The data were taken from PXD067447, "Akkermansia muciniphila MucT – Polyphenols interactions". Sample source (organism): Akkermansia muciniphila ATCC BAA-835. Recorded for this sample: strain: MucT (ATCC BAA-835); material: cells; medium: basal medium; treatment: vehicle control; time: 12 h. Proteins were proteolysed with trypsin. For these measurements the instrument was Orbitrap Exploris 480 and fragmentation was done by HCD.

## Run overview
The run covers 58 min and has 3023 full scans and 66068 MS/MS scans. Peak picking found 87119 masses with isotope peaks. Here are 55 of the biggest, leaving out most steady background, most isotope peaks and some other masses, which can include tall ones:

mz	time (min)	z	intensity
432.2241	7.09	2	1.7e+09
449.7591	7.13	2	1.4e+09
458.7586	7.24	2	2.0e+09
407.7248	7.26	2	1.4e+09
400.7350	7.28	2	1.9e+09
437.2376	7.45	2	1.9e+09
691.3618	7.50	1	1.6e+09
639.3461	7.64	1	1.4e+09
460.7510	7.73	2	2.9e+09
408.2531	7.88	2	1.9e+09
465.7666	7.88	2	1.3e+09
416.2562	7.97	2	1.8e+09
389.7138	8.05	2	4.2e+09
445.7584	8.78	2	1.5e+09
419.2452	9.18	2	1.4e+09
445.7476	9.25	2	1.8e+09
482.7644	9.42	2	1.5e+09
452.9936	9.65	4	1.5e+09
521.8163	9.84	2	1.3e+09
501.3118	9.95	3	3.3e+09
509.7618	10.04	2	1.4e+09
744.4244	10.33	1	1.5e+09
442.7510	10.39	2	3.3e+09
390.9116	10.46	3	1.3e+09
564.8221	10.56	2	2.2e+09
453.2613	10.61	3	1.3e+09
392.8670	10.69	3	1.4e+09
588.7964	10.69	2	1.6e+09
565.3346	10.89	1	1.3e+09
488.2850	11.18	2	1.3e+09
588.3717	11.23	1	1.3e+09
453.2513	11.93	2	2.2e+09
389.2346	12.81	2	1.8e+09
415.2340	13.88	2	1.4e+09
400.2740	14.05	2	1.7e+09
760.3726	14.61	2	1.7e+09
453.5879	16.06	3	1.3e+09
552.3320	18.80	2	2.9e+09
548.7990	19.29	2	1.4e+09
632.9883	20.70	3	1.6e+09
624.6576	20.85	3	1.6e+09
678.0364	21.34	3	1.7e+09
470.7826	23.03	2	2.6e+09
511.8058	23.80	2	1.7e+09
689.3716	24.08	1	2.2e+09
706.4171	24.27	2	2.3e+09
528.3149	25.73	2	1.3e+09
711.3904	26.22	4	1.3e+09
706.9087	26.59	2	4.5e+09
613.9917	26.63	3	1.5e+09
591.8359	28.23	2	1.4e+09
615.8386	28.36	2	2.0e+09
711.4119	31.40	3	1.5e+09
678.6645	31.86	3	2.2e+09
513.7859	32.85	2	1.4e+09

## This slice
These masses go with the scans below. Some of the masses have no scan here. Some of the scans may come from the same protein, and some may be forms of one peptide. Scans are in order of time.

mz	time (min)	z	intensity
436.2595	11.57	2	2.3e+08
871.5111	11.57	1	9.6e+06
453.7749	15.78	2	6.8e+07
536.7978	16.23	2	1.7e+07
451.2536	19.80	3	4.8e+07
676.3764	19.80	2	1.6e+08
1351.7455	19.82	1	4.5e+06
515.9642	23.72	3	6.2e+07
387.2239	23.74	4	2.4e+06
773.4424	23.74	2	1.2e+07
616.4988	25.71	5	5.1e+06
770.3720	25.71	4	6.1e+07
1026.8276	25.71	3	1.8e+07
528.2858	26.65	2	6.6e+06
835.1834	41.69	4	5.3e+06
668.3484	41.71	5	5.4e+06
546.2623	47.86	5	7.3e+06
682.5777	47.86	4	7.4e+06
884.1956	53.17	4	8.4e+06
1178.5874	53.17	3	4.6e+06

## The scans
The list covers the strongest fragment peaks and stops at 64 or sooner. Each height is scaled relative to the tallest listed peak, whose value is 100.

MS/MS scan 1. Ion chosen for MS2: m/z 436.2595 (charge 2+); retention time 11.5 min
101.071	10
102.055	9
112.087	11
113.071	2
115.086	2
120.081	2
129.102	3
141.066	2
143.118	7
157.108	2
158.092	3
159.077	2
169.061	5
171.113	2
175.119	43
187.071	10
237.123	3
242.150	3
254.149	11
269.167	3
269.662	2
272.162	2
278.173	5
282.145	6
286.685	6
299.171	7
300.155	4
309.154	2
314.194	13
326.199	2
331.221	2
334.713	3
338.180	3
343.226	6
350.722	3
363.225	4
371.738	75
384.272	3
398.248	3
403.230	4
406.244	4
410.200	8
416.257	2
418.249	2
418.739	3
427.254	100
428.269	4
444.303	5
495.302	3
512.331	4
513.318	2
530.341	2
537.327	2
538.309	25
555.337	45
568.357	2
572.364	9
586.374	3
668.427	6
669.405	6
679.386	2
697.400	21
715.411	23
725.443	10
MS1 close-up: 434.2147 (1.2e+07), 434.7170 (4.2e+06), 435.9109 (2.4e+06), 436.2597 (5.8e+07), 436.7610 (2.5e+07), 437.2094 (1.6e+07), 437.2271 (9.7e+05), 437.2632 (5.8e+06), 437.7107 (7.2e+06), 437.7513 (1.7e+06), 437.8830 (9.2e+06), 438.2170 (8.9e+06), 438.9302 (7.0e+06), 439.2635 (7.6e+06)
Peptide: EGIQLRR [confident]
Source protein: Sulfatase (Amuc_0451, B2UNH7)
Matched peaks:
427.254: precursor-18(2+)
371.738: y6(2+)
555.337: y4-17
175.119: y1
697.400: b6
314.194: y2-17
112.087: Imm-R-17
187.071: b2
725.443: y6-17
101.071: Imm-Q
102.055: a1
572.364: y4
410.200: b4-18
143.118: int. GI-28
299.171: int. GIQ
343.226: y5(2+)
286.685: y4(2+)
282.145: b3-18
668.427: y5-17
669.405: a6
169.061: b2-18
444.303: y3
278.173: y4-17(2+)
363.225: y6-17(2+)
300.155: b3
334.713: y5-17(2+)
242.150: int. IQ
158.092: y1-17
398.248: int. QLR
159.077: a2
171.113: int. GI
272.162: a3
157.108: y1-18
679.386: b6-18
331.221: y2

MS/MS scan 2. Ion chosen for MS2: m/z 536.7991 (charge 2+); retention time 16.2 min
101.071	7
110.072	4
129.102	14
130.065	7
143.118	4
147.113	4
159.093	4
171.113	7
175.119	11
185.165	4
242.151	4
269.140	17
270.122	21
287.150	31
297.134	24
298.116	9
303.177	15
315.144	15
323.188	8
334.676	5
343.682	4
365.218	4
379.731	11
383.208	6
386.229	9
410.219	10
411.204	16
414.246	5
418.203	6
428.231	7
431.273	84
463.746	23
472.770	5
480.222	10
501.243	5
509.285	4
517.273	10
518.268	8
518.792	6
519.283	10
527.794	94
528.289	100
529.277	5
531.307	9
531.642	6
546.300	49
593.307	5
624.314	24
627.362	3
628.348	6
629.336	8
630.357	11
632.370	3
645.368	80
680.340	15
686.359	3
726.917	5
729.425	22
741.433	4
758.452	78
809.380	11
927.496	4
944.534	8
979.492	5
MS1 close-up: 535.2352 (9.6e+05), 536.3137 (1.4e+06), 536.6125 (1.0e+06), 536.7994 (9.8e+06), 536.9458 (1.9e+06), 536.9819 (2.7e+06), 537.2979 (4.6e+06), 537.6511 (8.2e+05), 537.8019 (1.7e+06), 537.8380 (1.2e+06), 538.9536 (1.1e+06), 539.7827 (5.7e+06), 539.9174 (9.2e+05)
Peptide: QWIVDQRK [confident]
Source protein: Sulfatase (Amuc_0451, B2UNH7)
Matched peaks:
528.289: precursor-17(2+)
527.794: precursor-18(2+)
431.273: y3
645.368: y5
758.452: y6
546.300: y4
287.150: a2
297.134: b2-18
624.314: b5-18
463.746: b7(2+)
411.204: b3-17
315.144: b2
129.102: y1-18
379.731: y6(2+)
410.219: b3-18
298.116: b2-17
944.534: y7
323.188: y5(2+)
101.071: a1
428.231: b3
628.348: y5-17
529.277: y4-17
414.246: y3-17
472.770: y7(2+)
741.433: y6-17
509.285: b4-18
159.093: Imm-W
147.113: y1
627.362: y5-18
Probable second peptide in the scan: RGETGKGLESLTCTR (3+, m/z 536.61): y1 175.119, y4 480.222, b5 501.243, y5 593.307, b6 629.336, y6 680.340, b7 686.359, y7 809.380, y9 979.492

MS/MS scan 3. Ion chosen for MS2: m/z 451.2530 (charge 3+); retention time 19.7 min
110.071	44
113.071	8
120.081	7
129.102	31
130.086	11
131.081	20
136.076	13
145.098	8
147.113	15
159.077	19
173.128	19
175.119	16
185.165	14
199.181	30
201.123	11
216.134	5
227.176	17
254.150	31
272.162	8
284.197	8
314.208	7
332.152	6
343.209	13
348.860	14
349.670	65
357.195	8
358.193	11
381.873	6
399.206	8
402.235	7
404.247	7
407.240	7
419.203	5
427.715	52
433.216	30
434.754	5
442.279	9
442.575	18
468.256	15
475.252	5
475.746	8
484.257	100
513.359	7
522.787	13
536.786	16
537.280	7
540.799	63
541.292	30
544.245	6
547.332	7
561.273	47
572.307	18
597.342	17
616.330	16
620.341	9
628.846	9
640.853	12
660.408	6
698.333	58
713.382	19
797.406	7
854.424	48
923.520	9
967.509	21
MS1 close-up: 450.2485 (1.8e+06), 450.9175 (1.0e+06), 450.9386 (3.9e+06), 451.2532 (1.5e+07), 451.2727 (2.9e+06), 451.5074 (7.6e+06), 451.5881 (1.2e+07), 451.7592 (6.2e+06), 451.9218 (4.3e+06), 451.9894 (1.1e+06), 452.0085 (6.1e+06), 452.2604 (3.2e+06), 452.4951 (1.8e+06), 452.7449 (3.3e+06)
Peptide: ASLLLGVHQGNSR [confident]
Source protein: Sulfatase (Amuc_0451, B2UNH7)
Matched peaks:
484.257: y9(2+)
349.670: y6(2+)
540.799: y10(2+)
698.333: y6
427.715: y8(2+)
854.424: y8
561.273: y5
110.071: Imm-H
254.150: b3-18
199.181: int. LL-28
433.216: y4
967.509: y9
131.081: a2
173.128: int. SL-28
159.077: b2
227.176: int. LL
597.342: y11(2+)
175.119: y1
640.853: y12(2+)
201.123: int. SL
272.162: b3
399.206: y7(2+)
284.197: int. LLG
475.746: y9-17(2+)
314.208: int. SLL
797.406: y7
407.240: int. LGVH
544.245: y5-17
419.203: y8-17(2+)
475.252: y9-18(2+)

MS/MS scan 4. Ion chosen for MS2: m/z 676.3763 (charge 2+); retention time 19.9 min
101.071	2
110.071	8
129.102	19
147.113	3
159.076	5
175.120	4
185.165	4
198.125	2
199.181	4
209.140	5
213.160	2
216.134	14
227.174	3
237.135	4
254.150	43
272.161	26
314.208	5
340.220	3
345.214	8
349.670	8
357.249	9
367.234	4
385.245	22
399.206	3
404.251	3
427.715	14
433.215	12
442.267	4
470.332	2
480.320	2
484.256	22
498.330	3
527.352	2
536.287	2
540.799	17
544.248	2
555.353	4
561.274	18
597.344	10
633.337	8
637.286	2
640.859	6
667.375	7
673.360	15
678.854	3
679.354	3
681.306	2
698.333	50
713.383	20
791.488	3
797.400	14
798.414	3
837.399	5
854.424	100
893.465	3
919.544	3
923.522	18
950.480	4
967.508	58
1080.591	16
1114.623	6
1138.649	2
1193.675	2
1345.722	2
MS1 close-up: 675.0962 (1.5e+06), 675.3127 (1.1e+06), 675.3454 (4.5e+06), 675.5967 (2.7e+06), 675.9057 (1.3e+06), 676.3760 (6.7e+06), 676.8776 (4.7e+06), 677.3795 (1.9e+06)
Same neutral mass as scan 3, at another charge and at about the same time. Shared peaks include that scan's y7(2+), y8, y8(2+), y9, y9(2+), y10(2+), y11(2+) and y12(2+).
Peptide: ASLLLGVHQGNSR [confident]
Source protein: Sulfatase (Amuc_0451, B2UNH7)
Matched peaks:
854.424: y8
967.508: y9
698.333: y6
254.150: b3-18
272.161: b3
484.256: y9(2+)
385.245: b4
561.274: y5
540.799: y10(2+)
1080.591: y10
427.715: y8(2+)
797.400: y7
433.215: y4
597.344: y11(2+)
357.249: a4
110.071: Imm-H
349.670: y6(2+)
667.375: precursor-18(2+)
640.859: y12(2+)
159.076: b2
837.399: y8-17
314.208: int. SLL
209.140: int. VH-28
175.120: y1
367.234: b4-18
237.135: int. VH
555.353: b6
199.181: int. LL-28
950.480: y9-17
227.174: int. LL
919.544: b9
498.330: b5
399.206: y7(2+)
681.306: y6-17
544.248: y5-17
1193.675: y11
470.332: a5
527.352: a6
101.071: Imm-Q
480.320: b5-18

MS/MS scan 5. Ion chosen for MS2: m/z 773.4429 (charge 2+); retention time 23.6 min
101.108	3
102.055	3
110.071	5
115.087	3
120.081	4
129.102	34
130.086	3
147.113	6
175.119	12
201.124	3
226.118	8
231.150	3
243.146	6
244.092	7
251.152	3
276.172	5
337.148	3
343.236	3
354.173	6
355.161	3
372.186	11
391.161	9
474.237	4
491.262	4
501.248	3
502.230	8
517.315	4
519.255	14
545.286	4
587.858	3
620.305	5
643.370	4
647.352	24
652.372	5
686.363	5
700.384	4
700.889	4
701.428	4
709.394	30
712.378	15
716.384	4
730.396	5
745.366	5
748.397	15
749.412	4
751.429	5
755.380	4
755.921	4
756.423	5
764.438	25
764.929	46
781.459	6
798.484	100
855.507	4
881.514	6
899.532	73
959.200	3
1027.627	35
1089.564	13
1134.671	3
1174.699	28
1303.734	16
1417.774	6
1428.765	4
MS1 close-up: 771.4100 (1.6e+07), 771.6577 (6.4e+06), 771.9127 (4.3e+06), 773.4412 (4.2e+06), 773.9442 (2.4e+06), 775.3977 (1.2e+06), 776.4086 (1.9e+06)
Peptide: KNEFKTPALSALAR [confident]
Source protein: Sulfatase (Amuc_0451, B2UNH7)
Matched peaks:
798.484: y8
899.532: y9
764.929: precursor-17(2+)
1027.627: y10
709.394: y13(2+)
1174.699: y11
764.438: precursor-18(2+)
647.352: b5
1303.734: y12
748.397: b6
519.255: b4
175.119: y1
372.186: b3
391.161: int. NEF
226.118: b2-17
502.230: b4-17
244.092: int. NE
1417.774: y13
781.459: y8-17
354.173: b3-18
881.514: y9-18
243.146: b2
730.396: b6-18
652.372: y12(2+)
276.172: int. FK
700.889: y13-17(2+)
700.384: y13-18(2+)
643.370: y12-18(2+)
701.428: y7
491.262: a4
517.315: y5
120.081: Imm-F
101.108: a1
201.124: int. LS
587.858: y11(2+)
501.248: b4-18
102.055: Imm-E
355.161: b3-17

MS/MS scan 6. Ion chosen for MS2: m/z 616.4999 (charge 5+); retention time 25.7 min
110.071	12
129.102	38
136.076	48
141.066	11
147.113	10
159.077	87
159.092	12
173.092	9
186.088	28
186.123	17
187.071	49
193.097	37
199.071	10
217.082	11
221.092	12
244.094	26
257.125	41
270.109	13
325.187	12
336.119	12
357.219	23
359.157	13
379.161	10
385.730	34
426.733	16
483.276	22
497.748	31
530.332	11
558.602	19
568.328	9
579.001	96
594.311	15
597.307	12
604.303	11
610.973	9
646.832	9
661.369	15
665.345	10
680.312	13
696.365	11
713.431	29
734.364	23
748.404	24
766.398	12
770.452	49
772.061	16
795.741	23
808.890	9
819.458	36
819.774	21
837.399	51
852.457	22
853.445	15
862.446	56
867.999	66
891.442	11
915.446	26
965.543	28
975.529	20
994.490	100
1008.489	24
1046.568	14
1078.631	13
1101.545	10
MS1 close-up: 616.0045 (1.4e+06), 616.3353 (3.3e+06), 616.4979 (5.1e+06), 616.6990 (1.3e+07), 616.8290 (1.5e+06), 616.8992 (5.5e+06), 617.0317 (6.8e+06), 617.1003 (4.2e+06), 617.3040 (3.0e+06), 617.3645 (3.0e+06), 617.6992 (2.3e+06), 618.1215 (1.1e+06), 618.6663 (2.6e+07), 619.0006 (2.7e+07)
Peptide: DAGYDTAAIGKWGVGGGGQSHVPMTAGPHQR [fairly confident]
Source protein: Sulfatase (Amuc_0451, B2UNH7)
Matched peaks:
994.490: y9
159.077: a2
837.399: y17(2+)
187.071: b2
136.076: Imm-Y
497.748: y9(2+)
915.446: y19(2+)
244.094: b3
1008.489: y20(2+)
795.741: y24(3+)
734.364: y22(3+)
558.602: y17(3+)
772.061: y23(3+)
594.311: y5
359.157: int. DTAA
110.071: Imm-H
766.398: y7
336.119: int. GYD
159.092: Imm-W
891.442: y27(3+)
665.345: y6
808.890: y16(2+)
Probable second peptide in the scan: ANALNSMAAQIK (2+, m/z 616.33): y1 147.113, b2 186.088, b3 257.125, y5 530.332, y6 661.369, y7 748.404, y8 862.446, y9 975.529, y10 1046.568

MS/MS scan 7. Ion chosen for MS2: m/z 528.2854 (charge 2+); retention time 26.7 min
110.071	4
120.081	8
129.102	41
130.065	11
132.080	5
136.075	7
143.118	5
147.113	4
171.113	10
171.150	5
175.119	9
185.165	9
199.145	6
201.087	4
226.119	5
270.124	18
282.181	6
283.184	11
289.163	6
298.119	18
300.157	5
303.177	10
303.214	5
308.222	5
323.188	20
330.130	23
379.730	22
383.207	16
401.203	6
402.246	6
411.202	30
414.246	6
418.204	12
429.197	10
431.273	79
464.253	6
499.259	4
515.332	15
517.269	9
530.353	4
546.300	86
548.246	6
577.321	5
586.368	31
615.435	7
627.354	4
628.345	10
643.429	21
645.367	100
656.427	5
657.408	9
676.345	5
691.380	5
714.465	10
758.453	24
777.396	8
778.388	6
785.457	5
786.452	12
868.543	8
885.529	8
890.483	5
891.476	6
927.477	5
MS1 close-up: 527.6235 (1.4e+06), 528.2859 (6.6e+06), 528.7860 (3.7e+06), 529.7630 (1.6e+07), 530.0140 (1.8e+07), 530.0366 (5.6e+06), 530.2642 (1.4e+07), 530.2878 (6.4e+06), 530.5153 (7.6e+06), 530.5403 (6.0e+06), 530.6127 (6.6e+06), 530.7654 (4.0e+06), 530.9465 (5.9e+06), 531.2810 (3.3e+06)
Compared with scan 2, the neutral mass is about 17.03 Da lighter. Shared peaks include scan 2's y1, y3, y4, y5, y5(2+), y6 and y6(2+). Moved by the same mass: that scan's b2 to 298.119, b3 to 411.202.
Peptide: (pyro)-QWIVDQRK [confident]
Source protein: Sulfatase (Amuc_0451, B2UNH7)
Matched peaks:
645.367: y5
546.300: y4
431.273: y3
129.102: y1-18
411.202: b3
758.453: y6
379.730: y6(2+)
323.188: y5(2+)
298.119: b2
270.124: a2
383.207: a3
628.345: y5-17
414.246: y3-17
464.253: y7-17(2+)
303.214: y2
147.113: y1
627.354: y5-18
499.259: int. VDQR

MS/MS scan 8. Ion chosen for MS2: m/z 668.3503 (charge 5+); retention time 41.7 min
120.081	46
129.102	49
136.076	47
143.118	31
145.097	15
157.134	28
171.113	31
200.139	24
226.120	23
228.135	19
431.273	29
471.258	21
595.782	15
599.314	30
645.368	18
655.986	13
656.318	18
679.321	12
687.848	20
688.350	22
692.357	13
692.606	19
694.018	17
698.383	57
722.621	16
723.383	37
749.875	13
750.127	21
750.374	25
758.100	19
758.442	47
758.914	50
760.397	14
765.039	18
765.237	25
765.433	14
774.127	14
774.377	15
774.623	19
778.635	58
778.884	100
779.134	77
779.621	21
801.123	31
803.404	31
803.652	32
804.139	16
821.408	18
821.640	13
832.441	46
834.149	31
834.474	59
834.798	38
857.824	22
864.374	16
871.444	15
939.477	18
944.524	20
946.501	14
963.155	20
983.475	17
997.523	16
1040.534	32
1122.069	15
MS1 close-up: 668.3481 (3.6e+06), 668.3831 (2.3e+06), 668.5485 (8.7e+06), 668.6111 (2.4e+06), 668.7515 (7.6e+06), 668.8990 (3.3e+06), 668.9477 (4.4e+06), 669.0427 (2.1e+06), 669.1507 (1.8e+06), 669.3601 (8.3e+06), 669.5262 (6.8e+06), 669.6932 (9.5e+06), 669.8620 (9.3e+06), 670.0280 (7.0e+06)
Compared with scan 2, the neutral mass is about 2265.13 Da heavier. The peaks in common include that scan's y3, y5 and y7.
Peptide: NIKDQVPQTAYSTDLFAACAKQWIVDQRK [confident]
Source protein: Sulfatase (Amuc_0451, B2UNH7)
Matched peaks:
698.383: b6
758.914: y13(2+)
129.102: y1-18
136.076: Imm-Y
832.441: y14(2+)
120.081: Imm-F
723.383: y12(2+)
1040.534: y18(2+)
599.314: b5
431.273: y3
200.139: a2
471.258: b4
944.524: y7
228.135: b2
645.368: y5
1122.069: y19(2+)
946.501: y16(2+)

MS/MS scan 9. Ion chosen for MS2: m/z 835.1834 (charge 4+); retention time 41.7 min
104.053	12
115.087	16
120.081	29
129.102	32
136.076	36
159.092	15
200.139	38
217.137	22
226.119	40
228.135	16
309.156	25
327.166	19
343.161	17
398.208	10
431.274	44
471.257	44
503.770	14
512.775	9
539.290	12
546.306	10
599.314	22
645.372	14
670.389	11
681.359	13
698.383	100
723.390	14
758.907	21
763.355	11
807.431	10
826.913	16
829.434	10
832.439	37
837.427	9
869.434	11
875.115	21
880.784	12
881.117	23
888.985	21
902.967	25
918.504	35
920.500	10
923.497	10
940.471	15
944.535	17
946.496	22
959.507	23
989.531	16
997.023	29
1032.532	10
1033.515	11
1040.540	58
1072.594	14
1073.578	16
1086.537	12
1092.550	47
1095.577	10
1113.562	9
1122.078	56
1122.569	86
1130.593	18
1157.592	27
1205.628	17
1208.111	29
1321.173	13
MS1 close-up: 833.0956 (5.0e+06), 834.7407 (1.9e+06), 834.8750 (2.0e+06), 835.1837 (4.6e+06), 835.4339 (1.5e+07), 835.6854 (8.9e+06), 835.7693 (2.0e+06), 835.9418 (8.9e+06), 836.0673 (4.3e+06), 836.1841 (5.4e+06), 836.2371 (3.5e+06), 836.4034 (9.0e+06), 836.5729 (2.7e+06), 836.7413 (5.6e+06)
The same neutral mass as scan 8, at another charge and at about the same time. The peaks in common include scan 8's y5, y7, y12(2+), y13(2+), y14(2+), y16(2+), y18(2+) and y19(2+).
Peptide: NIKDQVPQTAYSTDLFAACAKQWIVDQRK [confident]
Source protein: Sulfatase (Amuc_0451, B2UNH7)
Matched peaks:
698.383: b6
1040.540: y18(2+)
1122.078: y19(2+)
471.257: b4
431.274: y3
226.119: int. PQ
200.139: a2
832.439: y14(2+)
136.076: Imm-Y
129.102: y1-18
1208.111: y21(2+)
120.081: Imm-F
997.023: y17(2+)
1157.592: y20(2+)
309.156: int. PQT-18
881.117: y23(3+) 13C
946.496: y16(2+)
599.314: b5
888.985: y15(2+)
758.907: y13(2+)
327.166: int. PQT
343.161: int. DQV
944.535: y7
228.135: b2
159.092: Imm-W
503.770: b9-18(2+)
645.372: y5
1072.594: y8
723.390: y12(2+)
681.359: b6-17
880.784: y23(3+)
539.290: b10-18(2+)
670.389: a6
546.306: y4
923.497: b8
1095.577: b10
512.775: b9(2+)
1113.562: y19-17(2+)

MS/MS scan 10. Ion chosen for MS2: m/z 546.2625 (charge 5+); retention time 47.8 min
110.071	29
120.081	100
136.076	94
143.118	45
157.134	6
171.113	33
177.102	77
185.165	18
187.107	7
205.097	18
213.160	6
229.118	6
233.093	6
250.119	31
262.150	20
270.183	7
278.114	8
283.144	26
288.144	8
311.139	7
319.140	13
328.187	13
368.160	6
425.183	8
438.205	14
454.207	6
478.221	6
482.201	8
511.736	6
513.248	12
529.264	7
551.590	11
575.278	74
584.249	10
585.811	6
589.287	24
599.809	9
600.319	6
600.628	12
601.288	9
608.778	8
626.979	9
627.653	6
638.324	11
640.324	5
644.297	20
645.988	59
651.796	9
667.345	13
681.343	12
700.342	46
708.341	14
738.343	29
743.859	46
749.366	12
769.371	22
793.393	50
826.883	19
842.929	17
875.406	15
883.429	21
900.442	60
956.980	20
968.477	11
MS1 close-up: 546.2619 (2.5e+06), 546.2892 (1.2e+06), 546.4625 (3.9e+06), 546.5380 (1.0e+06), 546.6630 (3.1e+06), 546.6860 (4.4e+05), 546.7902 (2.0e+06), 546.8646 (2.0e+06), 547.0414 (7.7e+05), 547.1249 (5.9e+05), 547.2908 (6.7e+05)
Peptide: GFNYFYGILDHLAGHFHYPSESR [confident]
Source protein: Sulfatase (Amuc_0451, B2UNH7)
Matched peaks:
120.081: Imm-F
136.076: Imm-Y
177.102: a2
575.278: y5
645.988: y17(3+)
700.342: y18(3+)
143.118: int. GI-28
171.113: int. GI
250.119: int. NY-28
738.343: y6
110.071: Imm-H
283.144: int. YF-28
589.287: y15(3+)
769.371: y13(2+)
883.429: y15(2+)
644.297: y11(2+)
262.150: y2
826.883: y14(2+)
205.097: b2
875.406: y7
438.205: y7(2+)
319.140: b3
749.366: y19(3+)
513.248: y13(3+)
551.590: y14(3+)
968.477: y17(2+)
626.979: y16(3+)
278.114: int. NY
482.201: b4
288.144: y5(2+)
425.183: int. FNY
608.778: y10(2+)
311.139: int. YF
511.736: y8(2+)
368.160: int. FYG
229.118: int. LD
478.221: y4
454.207: a4

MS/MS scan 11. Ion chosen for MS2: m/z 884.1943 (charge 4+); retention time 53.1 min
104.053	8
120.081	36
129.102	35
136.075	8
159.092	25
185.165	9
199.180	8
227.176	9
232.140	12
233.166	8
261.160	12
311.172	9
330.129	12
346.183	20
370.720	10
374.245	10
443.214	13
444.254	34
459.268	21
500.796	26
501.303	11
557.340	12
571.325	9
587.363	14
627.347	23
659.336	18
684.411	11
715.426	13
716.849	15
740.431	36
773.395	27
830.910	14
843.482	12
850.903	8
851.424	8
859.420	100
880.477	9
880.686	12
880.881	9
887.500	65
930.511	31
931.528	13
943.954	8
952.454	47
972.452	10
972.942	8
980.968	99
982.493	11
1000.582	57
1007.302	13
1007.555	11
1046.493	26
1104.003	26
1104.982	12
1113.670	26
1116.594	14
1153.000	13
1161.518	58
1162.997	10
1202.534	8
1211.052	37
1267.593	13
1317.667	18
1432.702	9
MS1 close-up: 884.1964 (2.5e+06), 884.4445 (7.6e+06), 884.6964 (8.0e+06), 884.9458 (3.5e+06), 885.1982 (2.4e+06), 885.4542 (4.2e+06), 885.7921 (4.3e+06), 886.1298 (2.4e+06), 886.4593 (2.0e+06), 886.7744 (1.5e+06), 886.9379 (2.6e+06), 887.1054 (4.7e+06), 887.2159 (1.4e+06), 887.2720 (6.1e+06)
Peptide: TSKPNVIFILVDDMGWGDLDSNWSQQKLNGR [confident]
Source protein: Sulfatase (Amuc_0451, B2UNH7)
Matched peaks:
859.420: y15(2+)
980.968: y17(2+)
887.500: b8
1161.518: y20(2+)
1000.582: b9
952.454: y16(2+)
1211.052: y21(2+)
120.081: Imm-F
740.431: b7
444.254: b8(2+)
930.511: y8
773.395: y13(2+)
1113.670: b10
1104.003: y19(2+)
1046.493: y18(2+)
500.796: b9(2+)
159.092: b3(2+)
627.347: b6
459.268: y4
346.183: y3
1317.667: y11
659.336: y11(2+)
716.849: y12(2+)
587.363: y5
830.910: y14(2+)
1116.594: y9
443.214: int. LVDD
715.426: y6
1267.593: y22(2+)
1153.000: y20-17(2+)
232.140: y2
843.482: y7
330.129: int. VDD
261.160: int. IF
557.340: b10(2+)
684.411: int. PNVIFI
374.245: int. IFI
370.720: b7(2+)
972.452: y17-17(2+)
311.172: int. PNV
1432.702: y12
571.325: int. PNVIF
227.176: int. IL
233.166: int. IF-28
850.903: y15-17(2+)
104.053: Imm-M
943.954: y16-17(2+)
199.180: int. IL-28
1202.534: y21-17(2+)

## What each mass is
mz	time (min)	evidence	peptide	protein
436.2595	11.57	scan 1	EGIQLRR	Sulfatase (B2UNH7)
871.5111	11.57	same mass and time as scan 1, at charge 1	EGIQLRR	Sulfatase (B2UNH7)
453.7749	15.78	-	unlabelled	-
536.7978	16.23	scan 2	QWIVDQRK	Sulfatase (B2UNH7)
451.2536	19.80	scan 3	ASLLLGVHQGNSR	Sulfatase (B2UNH7)
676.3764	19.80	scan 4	ASLLLGVHQGNSR	Sulfatase (B2UNH7)
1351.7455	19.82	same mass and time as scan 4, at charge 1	ASLLLGVHQGNSR	Sulfatase (B2UNH7)
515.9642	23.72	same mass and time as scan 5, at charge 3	KNEFKTPALSALAR	Sulfatase (B2UNH7)
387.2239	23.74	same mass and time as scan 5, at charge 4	KNEFKTPALSALAR	Sulfatase (B2UNH7)
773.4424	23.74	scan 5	KNEFKTPALSALAR	Sulfatase (B2UNH7)
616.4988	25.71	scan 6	DAGYDTAAIGKWGVGGGGQSHVPMTAGPHQR	Sulfatase (B2UNH7)
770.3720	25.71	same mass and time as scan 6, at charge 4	DAGYDTAAIGKWGVGGGGQSHVPMTAGPHQR	Sulfatase (B2UNH7)
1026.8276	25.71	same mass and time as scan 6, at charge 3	DAGYDTAAIGKWGVGGGGQSHVPMTAGPHQR	Sulfatase (B2UNH7)
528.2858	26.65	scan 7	(pyro)-QWIVDQRK	Sulfatase (B2UNH7)
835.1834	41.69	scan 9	NIKDQVPQTAYSTDLFAACAKQWIVDQRK	Sulfatase (B2UNH7)
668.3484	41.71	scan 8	NIKDQVPQTAYSTDLFAACAKQWIVDQRK	Sulfatase (B2UNH7)
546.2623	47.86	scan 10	GFNYFYGILDHLAGHFHYPSESR	Sulfatase (B2UNH7)
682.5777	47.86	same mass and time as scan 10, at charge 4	GFNYFYGILDHLAGHFHYPSESR	Sulfatase (B2UNH7)
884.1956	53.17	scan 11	TSKPNVIFILVDDMGWGDLDSNWSQQKLNGR	Sulfatase (B2UNH7)
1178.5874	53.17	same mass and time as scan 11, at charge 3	TSKPNVIFILVDDMGWGDLDSNWSQQKLNGR	Sulfatase (B2UNH7)

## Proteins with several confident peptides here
- Scans 1, 2, 3, 4, 5, 6, 7, 8, 9, 10 and 11: 8 peptides of Sulfatase (Amuc_0451, B2UNH7). These scans cover residues 34-64, 69-89, 102-114, 137-190 and 206-234 of its 719 residues.